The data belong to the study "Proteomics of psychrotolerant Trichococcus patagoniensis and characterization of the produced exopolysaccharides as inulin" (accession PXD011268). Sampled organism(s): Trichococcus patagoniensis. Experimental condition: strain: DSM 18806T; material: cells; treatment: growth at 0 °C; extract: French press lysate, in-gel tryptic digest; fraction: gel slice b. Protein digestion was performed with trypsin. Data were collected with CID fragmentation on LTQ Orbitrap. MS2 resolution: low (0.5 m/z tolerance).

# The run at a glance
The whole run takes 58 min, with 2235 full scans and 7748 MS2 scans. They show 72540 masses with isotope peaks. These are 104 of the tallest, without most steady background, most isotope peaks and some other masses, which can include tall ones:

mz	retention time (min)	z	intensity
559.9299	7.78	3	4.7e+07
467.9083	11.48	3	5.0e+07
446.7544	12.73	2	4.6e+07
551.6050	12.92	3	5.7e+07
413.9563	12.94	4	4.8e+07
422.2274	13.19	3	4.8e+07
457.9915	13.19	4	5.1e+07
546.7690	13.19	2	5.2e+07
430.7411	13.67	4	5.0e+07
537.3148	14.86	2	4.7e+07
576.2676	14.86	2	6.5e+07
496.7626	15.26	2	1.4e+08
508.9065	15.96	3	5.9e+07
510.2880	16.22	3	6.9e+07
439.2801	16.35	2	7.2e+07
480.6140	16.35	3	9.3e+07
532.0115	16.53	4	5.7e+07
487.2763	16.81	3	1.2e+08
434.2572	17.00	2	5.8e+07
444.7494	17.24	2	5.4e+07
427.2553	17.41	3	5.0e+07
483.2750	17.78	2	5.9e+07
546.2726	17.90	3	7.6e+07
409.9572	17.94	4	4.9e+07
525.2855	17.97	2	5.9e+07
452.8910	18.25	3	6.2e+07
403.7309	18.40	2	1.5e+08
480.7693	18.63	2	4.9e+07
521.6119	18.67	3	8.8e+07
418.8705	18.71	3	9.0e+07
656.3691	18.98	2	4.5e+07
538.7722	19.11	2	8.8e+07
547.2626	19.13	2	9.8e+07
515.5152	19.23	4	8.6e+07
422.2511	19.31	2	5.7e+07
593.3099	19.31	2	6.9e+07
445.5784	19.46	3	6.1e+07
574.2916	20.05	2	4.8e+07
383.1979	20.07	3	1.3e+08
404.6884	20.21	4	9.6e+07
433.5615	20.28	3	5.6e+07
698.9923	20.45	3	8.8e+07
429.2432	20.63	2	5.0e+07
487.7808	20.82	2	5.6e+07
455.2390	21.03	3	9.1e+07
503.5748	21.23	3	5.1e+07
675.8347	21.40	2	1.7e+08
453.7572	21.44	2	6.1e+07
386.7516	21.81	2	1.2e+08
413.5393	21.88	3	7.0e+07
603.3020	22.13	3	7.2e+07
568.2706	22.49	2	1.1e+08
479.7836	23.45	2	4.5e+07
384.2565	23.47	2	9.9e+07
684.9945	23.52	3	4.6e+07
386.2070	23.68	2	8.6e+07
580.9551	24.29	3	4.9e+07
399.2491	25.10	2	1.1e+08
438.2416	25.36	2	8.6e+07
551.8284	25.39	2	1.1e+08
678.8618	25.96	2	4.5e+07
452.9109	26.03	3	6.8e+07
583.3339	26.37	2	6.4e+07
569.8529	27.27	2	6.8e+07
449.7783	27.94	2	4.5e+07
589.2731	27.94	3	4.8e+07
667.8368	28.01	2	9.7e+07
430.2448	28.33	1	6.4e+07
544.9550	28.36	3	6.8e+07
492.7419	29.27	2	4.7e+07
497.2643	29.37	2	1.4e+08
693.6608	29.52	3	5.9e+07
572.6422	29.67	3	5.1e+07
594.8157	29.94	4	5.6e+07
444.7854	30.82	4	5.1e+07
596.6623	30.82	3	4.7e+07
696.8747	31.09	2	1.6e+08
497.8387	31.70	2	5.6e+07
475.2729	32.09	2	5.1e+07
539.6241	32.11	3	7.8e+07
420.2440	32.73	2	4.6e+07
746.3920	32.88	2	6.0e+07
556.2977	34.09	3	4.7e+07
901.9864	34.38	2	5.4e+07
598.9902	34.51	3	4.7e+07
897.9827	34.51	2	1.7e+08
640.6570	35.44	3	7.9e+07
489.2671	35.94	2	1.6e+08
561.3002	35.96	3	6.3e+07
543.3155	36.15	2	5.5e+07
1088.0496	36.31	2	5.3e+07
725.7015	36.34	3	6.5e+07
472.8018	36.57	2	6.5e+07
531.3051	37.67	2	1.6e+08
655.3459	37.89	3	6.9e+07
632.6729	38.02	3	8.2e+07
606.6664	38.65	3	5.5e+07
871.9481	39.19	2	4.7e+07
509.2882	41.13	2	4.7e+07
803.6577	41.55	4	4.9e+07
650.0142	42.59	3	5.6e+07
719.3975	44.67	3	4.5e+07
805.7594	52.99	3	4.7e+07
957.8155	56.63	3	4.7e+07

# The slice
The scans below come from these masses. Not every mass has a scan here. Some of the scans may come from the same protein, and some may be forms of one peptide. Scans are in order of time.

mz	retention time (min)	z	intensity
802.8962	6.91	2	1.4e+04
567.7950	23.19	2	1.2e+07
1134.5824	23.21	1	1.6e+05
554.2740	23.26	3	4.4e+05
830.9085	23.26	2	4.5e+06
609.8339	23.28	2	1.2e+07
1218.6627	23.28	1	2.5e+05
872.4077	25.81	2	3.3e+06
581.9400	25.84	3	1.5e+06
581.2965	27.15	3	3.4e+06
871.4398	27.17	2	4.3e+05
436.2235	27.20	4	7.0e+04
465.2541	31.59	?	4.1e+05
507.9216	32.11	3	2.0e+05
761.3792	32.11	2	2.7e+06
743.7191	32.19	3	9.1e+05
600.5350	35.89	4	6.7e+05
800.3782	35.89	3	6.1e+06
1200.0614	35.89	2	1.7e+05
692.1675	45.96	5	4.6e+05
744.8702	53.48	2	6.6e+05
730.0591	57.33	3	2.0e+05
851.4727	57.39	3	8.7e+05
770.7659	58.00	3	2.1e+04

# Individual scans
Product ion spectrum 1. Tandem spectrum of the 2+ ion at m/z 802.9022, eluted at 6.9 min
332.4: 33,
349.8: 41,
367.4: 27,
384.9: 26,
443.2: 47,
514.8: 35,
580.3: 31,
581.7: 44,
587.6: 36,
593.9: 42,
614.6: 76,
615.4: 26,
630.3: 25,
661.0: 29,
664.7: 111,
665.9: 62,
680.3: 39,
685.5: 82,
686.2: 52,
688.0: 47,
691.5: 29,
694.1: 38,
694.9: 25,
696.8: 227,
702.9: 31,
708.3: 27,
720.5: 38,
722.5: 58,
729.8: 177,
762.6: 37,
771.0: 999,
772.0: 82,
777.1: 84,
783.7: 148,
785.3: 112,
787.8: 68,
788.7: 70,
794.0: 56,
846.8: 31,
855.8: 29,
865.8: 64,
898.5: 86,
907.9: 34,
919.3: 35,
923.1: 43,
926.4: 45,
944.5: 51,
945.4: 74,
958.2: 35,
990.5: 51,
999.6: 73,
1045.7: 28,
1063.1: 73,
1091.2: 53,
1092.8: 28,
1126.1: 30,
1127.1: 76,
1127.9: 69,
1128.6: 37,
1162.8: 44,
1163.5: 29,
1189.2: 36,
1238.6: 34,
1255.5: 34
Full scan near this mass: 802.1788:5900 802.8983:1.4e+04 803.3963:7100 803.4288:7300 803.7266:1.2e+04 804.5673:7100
Likeliest peptide: IVHQHAEEM[+15.9949]APAGAK
Chance of being right: 0.99
From: Amidohydrolase (C8U37_10158, A0A2T5IQY2)
Matched peaks: y13(2+) at 696.8, b14(2+) at 729.8, b6 at 686.2, y10 at 990.5, b8 at 944.5, y5 at 443.2, b8-H2O at 926.4, y9 at 919.3, y12 at 1255.5

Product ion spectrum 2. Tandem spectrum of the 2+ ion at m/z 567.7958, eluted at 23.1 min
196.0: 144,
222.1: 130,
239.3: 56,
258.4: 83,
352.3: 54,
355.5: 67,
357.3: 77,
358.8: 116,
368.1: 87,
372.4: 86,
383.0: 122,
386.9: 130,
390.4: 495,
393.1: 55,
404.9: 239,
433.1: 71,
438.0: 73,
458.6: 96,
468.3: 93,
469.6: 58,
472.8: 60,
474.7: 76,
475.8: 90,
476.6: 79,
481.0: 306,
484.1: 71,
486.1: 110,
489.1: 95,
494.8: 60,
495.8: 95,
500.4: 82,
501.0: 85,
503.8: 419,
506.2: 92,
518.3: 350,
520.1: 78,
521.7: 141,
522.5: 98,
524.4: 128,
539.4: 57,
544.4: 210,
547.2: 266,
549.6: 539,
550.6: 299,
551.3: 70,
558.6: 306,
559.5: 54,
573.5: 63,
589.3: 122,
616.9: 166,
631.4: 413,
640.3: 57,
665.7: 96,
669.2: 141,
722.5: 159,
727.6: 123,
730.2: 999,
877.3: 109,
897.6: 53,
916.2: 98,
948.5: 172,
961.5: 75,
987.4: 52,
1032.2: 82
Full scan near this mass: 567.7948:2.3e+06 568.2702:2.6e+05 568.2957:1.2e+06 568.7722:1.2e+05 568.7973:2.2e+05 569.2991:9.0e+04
Likeliest peptide: ADAFVLQNEK
Chance of being right: 0.99
From: Ferrous iron transport protein B (C8U37_10876, A0A2T5IL21)
Matched peaks: y6 at 730.2, y3 at 390.4, y5 at 631.4, y4 at 518.3, precursor-H2O(2+) at 558.6, b4 at 404.9, y8 at 948.5, b5-H2O at 486.1, y7 at 877.3, y4-NH3 at 501.0, y8(2+) at 474.7

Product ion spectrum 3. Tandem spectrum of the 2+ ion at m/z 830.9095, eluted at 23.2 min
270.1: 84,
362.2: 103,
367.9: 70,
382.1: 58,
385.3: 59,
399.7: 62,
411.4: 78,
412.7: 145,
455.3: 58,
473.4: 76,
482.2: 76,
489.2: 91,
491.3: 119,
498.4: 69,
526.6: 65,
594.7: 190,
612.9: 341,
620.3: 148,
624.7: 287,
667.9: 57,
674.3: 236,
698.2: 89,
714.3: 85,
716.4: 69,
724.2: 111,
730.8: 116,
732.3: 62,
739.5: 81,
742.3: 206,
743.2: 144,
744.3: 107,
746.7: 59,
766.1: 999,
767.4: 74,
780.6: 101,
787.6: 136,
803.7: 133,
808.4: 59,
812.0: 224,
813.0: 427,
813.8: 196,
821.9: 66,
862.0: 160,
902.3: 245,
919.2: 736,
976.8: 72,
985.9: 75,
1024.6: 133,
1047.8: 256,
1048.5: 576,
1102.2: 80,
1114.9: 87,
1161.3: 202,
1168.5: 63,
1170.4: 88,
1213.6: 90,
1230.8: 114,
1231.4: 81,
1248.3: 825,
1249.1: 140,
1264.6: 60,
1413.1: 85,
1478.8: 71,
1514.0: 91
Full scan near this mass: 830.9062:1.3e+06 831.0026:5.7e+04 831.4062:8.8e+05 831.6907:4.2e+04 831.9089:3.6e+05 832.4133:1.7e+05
Likeliest peptide: EALVSLEGNQEENTK
Chance of being right: 0.99
From: Ferrous iron transport protein B (C8U37_10876, A0A2T5IL21)
Matched peaks: y14(2+) at 766.1, y11 at 1248.3, y8 at 919.2, y9 at 1048.5, b6 at 612.9, y11(2+) at 624.7, y12(2+) at 674.3, b7 at 742.3, y10 at 1161.3, y7 at 862.0, y5 at 620.3, y4 at 491.3, y13(2+) at 730.8, b7-H2O at 724.2, y3 at 362.2, b11 at 1170.4, y11-NH3 at 1231.4, b5-H2O at 482.2, precursor-H2O(2+) at 821.9

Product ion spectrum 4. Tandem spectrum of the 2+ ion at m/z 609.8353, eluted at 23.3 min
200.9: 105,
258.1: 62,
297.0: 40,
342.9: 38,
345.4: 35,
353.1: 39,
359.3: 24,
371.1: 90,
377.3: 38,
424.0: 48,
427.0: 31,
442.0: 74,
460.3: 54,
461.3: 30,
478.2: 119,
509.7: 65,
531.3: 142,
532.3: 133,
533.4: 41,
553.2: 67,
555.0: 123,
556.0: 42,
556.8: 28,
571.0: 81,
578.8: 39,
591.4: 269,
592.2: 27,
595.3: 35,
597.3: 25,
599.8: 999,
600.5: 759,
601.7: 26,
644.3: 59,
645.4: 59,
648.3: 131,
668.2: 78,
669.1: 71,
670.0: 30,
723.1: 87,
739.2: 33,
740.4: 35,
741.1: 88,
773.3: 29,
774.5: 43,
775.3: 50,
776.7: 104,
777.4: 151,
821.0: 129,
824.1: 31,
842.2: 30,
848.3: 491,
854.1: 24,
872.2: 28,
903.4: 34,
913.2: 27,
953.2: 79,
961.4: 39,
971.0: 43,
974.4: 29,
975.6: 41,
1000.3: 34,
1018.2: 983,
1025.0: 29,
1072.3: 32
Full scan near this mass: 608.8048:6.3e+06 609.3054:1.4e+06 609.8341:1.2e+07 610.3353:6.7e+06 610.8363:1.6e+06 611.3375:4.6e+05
Likeliest peptide: TVGLAEGITETK
Chance of being right: 0.99
From: Ferrous iron transport protein B (C8U37_10876, A0A2T5IL21)
Matched peaks: y10 at 1018.2, y8 at 848.3, y5 at 591.4, y7 at 777.4, y6 at 648.3, y4 at 478.2, b2 at 200.9, b4 at 371.1, b8 at 741.1, b6 at 571.0, b5 at 442.0, b6-H2O at 553.2, b3 at 258.1, y9 at 961.4, b4-H2O at 353.1, b11 at 1072.3

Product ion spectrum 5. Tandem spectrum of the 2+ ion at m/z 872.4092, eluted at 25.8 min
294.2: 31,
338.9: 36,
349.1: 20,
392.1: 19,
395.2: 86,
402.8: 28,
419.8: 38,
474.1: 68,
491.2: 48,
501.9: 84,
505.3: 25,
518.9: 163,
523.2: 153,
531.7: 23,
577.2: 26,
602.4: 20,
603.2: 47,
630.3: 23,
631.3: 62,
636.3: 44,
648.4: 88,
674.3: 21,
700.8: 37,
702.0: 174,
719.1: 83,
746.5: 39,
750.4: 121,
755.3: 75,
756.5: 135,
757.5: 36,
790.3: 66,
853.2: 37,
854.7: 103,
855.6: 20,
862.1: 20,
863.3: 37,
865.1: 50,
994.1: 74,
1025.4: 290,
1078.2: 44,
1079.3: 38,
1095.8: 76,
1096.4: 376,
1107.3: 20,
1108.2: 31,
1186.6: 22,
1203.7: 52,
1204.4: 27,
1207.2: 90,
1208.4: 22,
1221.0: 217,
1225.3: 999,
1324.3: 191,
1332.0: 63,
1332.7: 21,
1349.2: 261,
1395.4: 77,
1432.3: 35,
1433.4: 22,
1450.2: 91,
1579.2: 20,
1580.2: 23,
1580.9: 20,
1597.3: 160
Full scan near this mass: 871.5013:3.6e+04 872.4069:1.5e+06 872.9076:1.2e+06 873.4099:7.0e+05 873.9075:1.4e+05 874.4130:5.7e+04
Likeliest peptide: YANAVEAC[+57.0215]DNIQTFK
Chance of being right: 0.99
From: Glutamine synthetase (C8U37_111101, A0A2T5IJL2)
Matched peaks: y10 at 1225.3, y9 at 1096.4, y8 at 1025.4, b12 at 1349.2, y11 at 1324.3, b7-NH3 at 702.0, b5 at 518.9, b14 at 1597.3, y4 at 523.2, y6 at 750.4, b13 at 1450.2, y10-H2O at 1207.2, y3 at 395.2, b5-NH3 at 501.9, b7 at 719.1, y12 at 1395.4, y13(2+) at 755.3, b9 at 994.1, y7 at 865.1, a5 at 491.2, y9-H2O at 1078.2, y5 at 636.3, b4 at 419.8, precursor-H2O(2+) at 863.3, b13-H2O at 1432.3, b10 at 1108.2, y2 at 294.2, b4-NH3 at 402.8, b11-NH3 at 1204.4, b3 at 349.1, b8-NH3 at 862.1, a4 at 392.1

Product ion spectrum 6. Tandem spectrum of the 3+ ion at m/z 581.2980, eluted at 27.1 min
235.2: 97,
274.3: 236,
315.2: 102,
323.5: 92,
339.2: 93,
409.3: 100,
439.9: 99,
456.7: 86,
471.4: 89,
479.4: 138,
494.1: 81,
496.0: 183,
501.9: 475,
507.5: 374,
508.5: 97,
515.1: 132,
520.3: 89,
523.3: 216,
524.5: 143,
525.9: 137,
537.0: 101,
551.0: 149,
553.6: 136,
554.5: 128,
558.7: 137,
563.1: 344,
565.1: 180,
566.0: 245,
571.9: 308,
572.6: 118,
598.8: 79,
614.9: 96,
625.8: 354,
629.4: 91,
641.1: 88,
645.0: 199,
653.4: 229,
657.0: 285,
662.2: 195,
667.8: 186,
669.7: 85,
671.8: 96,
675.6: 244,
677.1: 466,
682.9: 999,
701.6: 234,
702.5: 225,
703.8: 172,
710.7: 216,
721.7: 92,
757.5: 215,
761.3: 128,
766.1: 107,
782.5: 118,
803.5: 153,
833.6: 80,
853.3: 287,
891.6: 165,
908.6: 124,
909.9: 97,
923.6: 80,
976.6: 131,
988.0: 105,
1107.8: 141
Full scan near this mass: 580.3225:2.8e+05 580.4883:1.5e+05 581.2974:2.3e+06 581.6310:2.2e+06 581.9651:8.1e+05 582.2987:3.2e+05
Likeliest peptide: GYTAVC[+57.0215]NPIVNSYKR
Chance of being right: 0.99
From: Glutamine synthetase (C8U37_111101, A0A2T5IJL2)
Matched peaks: y10(2+) at 625.8, y11(2+) at 675.6, y8 or b9 at 976.6, y13(2+) at 761.3

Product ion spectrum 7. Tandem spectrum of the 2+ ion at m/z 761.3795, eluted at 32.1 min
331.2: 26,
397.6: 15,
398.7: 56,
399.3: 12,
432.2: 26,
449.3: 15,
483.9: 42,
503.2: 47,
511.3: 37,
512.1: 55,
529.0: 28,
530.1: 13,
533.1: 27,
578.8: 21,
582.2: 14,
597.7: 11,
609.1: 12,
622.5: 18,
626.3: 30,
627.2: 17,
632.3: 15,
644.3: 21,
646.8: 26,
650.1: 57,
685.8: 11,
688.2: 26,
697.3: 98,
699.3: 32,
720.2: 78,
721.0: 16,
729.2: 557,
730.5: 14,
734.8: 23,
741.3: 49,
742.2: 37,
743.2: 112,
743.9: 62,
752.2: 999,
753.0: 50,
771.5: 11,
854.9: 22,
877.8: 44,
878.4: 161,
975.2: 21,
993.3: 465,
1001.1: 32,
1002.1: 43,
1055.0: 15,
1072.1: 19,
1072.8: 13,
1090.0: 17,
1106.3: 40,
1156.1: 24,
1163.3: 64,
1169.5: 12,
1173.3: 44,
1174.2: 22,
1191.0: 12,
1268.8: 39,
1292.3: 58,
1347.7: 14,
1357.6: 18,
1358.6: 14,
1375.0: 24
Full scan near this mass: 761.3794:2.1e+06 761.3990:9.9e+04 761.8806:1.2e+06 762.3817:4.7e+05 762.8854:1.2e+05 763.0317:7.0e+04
Likeliest peptide: QTEGLDDLM[+15.9949]ATLAK
Chance of being right: 0.99
From: Ferrous iron transport protein B (C8U37_10876, A0A2T5IL21)
Matched peaks: precursor-H2O(2+) at 752.2, y9 at 993.3, y8 at 878.4, y13(2+) at 697.3, y12 at 1292.3, y6 at 650.1, b5-NH3 at 512.1, y5 at 503.2, b11-H2O at 1173.3, b9-NH3 at 1002.1, y10 at 1106.3, b9-H2O at 1001.1, b5 at 529.0, y4 at 432.2, y12(2+) at 646.8, y9-H2O at 975.2, b5 iso1 at 530.1

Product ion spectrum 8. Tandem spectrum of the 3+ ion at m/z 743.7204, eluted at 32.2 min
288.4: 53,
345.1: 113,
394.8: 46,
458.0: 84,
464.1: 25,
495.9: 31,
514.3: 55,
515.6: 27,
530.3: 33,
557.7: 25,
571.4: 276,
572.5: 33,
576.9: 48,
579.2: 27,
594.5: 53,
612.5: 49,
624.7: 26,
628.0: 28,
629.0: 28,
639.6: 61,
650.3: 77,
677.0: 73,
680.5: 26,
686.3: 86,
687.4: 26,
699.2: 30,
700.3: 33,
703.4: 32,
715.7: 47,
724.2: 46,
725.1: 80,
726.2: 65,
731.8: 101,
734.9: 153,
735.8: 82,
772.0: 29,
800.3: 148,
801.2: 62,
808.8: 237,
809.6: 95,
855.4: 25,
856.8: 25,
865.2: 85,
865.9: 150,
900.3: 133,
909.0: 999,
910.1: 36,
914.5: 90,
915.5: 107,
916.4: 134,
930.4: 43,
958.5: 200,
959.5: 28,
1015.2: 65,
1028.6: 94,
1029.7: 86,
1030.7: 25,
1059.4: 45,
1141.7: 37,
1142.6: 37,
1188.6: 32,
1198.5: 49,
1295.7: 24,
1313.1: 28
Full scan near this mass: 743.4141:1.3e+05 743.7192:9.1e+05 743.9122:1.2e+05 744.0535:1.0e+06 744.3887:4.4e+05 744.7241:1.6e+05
Relative to scan 3, the neutral mass is about 568.33 Da heavier. Moved by the same mass, divided by the ion's charge: scan 3's y3 to 930.4 (y8 here), y5 to 1188.6 (y10 here), y11(2+) to 909.0 (y16(2+) here), y12(2+) to 958.5 (y17(2+) here), y13(2+) to 1015.2 (y18(2+) here).
Likeliest peptide: EALVSLEGNQEENTKALLDR
Chance of being right: 0.90
From: Ferrous iron transport protein B (C8U37_10876, A0A2T5IL21)
Matched peaks: y16(2+) at 909.0, y14(2+) at 808.8, y17(2+) at 958.5, y15(2+) at 865.9, y16-H2O(2+) or y16-NH3(2+) at 900.3, y18(2+) at 1015.2, y8 at 930.4, y10 at 1188.6

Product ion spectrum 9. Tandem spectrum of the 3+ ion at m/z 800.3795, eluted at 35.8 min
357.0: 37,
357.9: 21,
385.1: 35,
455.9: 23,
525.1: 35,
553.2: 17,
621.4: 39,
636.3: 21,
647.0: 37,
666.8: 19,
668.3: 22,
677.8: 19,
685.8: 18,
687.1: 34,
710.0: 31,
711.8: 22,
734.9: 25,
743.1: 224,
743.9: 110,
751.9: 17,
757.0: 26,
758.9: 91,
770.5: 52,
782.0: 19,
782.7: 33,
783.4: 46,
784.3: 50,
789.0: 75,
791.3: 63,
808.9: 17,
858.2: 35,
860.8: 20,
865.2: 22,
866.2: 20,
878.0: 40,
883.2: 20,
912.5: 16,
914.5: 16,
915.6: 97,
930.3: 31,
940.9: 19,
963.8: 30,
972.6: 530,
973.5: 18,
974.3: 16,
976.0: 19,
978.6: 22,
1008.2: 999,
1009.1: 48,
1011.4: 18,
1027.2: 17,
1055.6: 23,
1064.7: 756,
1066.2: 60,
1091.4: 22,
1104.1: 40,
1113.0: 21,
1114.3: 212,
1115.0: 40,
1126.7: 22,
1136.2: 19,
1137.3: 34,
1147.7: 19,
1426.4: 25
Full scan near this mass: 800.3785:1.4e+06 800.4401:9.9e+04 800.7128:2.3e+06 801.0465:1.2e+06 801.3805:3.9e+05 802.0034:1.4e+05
Likeliest peptide: ATVIANDVVEFTDEDYNRGDR
Chance of being right: 0.99
From: Ferrous iron transport protein B (C8U37_10876, A0A2T5IL21)
Matched peaks: y17(2+) at 1008.2, y18(2+) at 1064.7, y16(2+) at 972.6, y19(3+) at 743.1, y19(2+) at 1114.3, y15(2+) at 915.6, y12(2+) at 758.9, b8 at 784.3, b4 at 385.1, y14(2+) at 858.2, b7-NH3 at 668.3, b20(2+) at 1113.0

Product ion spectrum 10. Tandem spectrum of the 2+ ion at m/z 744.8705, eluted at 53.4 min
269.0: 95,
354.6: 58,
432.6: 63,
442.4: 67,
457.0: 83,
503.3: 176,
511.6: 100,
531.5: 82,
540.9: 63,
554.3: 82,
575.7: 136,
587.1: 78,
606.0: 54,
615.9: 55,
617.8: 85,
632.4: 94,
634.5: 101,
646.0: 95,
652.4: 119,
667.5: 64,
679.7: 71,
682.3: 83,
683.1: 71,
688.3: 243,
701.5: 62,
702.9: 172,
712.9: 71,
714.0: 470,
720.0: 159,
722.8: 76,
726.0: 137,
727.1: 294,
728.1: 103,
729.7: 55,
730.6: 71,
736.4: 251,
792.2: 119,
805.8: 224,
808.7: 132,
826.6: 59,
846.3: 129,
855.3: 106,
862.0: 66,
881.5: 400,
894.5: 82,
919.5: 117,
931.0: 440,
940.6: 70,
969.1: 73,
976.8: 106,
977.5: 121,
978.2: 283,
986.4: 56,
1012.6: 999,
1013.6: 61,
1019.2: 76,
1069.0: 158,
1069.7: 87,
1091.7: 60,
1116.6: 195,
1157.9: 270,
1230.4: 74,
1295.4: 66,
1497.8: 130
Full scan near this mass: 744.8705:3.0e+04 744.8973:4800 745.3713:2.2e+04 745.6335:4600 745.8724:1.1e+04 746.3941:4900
Likeliest peptide: [-17.0265]-QTEGLDDLMATLAK
Chance of being right: 0.90
From: Ferrous iron transport protein B (C8U37_10876, A0A2T5IL21)
Matched peaks: y5 at 503.3, y9 at 977.5, b8 at 855.3, y6 at 634.5, y7-NH3 at 730.6, b9 at 986.4

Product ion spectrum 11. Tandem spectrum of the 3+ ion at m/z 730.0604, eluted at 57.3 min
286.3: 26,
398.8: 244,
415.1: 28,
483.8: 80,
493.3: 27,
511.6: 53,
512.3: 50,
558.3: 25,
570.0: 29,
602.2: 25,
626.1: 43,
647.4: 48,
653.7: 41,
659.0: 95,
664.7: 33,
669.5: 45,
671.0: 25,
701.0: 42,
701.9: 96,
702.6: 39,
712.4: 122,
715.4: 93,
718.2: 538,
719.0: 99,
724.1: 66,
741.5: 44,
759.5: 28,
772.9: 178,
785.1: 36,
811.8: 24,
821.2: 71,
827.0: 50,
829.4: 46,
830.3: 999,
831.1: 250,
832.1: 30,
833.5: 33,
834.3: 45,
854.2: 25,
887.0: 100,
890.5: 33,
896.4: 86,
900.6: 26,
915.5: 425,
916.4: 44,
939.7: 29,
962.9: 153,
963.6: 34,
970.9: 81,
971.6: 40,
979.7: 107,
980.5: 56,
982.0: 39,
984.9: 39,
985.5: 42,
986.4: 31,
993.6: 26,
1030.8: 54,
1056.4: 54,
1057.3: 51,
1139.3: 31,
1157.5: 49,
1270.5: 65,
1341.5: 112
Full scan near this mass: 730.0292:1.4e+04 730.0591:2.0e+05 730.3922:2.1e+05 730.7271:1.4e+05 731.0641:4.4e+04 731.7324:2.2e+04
Likeliest peptide: QTEGLDDLMATLAKVVAGEVK
Chance of being right: 0.99
From: Ferrous iron transport protein B (C8U37_10876, A0A2T5IL21)
Matched peaks: y16(2+) at 830.3, y18(2+) at 915.5, y15(2+) at 772.9, b19-H2O(2+) at 962.9, b13-H2O at 1341.5, y19(2+) at 979.7, y17(2+) at 887.0, y13(2+) at 659.0, y14(2+) at 715.4, y19-H2O(2+) at 970.9, y20(2+) at 1030.8, b5-NH3 at 512.3, b11-H2O at 1157.5, b9-H2O at 985.5, b7 at 759.5, y9 at 900.6

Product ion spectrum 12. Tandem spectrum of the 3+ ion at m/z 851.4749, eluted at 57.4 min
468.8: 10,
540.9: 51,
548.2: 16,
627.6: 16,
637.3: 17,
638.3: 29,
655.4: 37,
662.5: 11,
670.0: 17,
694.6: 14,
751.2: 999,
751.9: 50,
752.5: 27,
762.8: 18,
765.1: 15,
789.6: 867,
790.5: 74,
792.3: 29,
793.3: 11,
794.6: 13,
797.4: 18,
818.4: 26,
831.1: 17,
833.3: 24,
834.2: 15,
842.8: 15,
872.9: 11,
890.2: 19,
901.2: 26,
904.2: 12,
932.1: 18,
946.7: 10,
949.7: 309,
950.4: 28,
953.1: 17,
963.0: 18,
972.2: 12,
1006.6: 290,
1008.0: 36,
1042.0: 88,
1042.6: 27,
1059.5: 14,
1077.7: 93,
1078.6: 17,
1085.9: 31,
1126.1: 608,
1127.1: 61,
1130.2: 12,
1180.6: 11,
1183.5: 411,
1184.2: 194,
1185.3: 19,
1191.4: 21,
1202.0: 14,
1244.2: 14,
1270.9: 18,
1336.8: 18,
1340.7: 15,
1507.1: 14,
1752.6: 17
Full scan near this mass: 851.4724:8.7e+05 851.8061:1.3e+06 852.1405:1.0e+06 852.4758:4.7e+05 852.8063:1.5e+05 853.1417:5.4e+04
Likeliest peptide: SVDPAANPYLALAALLAAGLDGVKNK
Chance of being right: 0.90
From: Glutamine synthetase (C8U37_111101, A0A2T5IJL2)
Matched peaks: y23(3+) at 751.2, y24(3+) at 789.6, y23(2+) at 1126.1, y24(2+) at 1183.5, y19(2+) at 949.7, y20(2+) at 1006.6, y22(2+) at 1077.7, y21(2+) at 1042.0, b7 at 655.4, b7-NH3 at 638.3

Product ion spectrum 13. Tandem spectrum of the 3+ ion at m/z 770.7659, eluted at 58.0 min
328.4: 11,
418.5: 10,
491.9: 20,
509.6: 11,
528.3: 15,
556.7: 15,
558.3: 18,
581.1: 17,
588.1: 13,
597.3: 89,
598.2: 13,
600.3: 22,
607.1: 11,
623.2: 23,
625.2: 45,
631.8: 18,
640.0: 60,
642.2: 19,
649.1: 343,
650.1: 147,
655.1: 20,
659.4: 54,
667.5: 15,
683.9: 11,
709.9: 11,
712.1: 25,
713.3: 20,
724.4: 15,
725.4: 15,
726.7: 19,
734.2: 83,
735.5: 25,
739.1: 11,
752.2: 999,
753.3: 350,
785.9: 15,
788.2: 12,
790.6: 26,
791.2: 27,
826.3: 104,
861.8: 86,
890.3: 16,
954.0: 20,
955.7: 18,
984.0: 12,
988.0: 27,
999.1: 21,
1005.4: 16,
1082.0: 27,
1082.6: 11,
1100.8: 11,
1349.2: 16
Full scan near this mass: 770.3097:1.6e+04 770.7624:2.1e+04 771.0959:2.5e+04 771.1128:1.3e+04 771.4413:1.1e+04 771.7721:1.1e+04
Likeliest peptide: SVDPAANPYLALAALLAAGLDGVK
Chance of being right: 0.90
From: Glutamine synthetase (C8U37_111101, A0A2T5IJL2)
Matched peaks: b8 at 752.2, b8 iso1 at 753.3, b17(2+) or y9-NH3 at 826.3, y13-H2O(2+) at 597.3, b18(2+) at 861.8, b8-H2O or b15(2+) at 734.2, y7 at 659.4, b16(2+) at 791.2, y8-H2O at 712.1

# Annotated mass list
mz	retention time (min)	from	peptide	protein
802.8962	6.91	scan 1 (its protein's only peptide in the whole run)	IVHQHAEEM[+15.9949]APAGAK	Amidohydrolase (A0A2T5IQY2) (rests on one peptide)
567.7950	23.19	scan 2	ADAFVLQNEK	Ferrous iron transport protein B (A0A2T5IL21)
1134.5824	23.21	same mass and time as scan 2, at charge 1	ADAFVLQNEK	Ferrous iron transport protein B (A0A2T5IL21)
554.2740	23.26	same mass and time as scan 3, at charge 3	EALVSLEGNQEENTK	Ferrous iron transport protein B (A0A2T5IL21)
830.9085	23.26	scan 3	EALVSLEGNQEENTK	Ferrous iron transport protein B (A0A2T5IL21)
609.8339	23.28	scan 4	TVGLAEGITETK	Ferrous iron transport protein B (A0A2T5IL21)
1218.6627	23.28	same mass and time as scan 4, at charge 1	TVGLAEGITETK	Ferrous iron transport protein B (A0A2T5IL21)
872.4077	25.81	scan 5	YANAVEAC[+57.0215]DNIQTFK	Glutamine synthetase (A0A2T5IJL2)
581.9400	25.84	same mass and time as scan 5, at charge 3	YANAVEAC[+57.0215]DNIQTFK	Glutamine synthetase (A0A2T5IJL2)
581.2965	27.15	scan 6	GYTAVC[+57.0215]NPIVNSYKR	Glutamine synthetase (A0A2T5IJL2)
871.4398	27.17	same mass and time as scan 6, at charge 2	GYTAVC[+57.0215]NPIVNSYKR	Glutamine synthetase (A0A2T5IJL2)
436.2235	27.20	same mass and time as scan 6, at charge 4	GYTAVC[+57.0215]NPIVNSYKR	Glutamine synthetase (A0A2T5IJL2)
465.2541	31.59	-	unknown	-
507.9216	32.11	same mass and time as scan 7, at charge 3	QTEGLDDLM[+15.9949]ATLAK	Ferrous iron transport protein B (A0A2T5IL21)
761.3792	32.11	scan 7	QTEGLDDLM[+15.9949]ATLAK	Ferrous iron transport protein B (A0A2T5IL21)
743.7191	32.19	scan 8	EALVSLEGNQEENTKALLDR	Ferrous iron transport protein B (A0A2T5IL21)
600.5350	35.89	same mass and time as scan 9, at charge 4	ATVIANDVVEFTDEDYNRGDR	Ferrous iron transport protein B (A0A2T5IL21)
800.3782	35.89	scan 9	ATVIANDVVEFTDEDYNRGDR	Ferrous iron transport protein B (A0A2T5IL21)
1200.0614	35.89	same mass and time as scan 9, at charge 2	ATVIANDVVEFTDEDYNRGDR	Ferrous iron transport protein B (A0A2T5IL21)
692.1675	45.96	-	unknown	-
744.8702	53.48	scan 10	[-17.0265]-QTEGLDDLMATLAK	Ferrous iron transport protein B (A0A2T5IL21)
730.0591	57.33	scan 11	QTEGLDDLMATLAKVVAGEVK	Ferrous iron transport protein B (A0A2T5IL21)
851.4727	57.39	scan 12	SVDPAANPYLALAALLAAGLDGVKNK	Glutamine synthetase (A0A2T5IJL2)
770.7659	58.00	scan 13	SVDPAANPYLALAALLAAGLDGVK	Glutamine synthetase (A0A2T5IJL2)

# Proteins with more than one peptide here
- Scans 2, 3, 4, 7, 8, 9, 10 and 11: 7 peptides of Ferrous iron transport protein B (C8U37_10876, A0A2T5IL21). These scans cover residues 2-11, 47-58, 158-178 and 185-225 of its 632 residues.
- Scans 5, 6, 12 and 13: 4 peptides of Glutamine synthetase (C8U37_111101, A0A2T5IJL2). These scans cover residues 201-215, 284-298 and 336-361 of its 444 residues.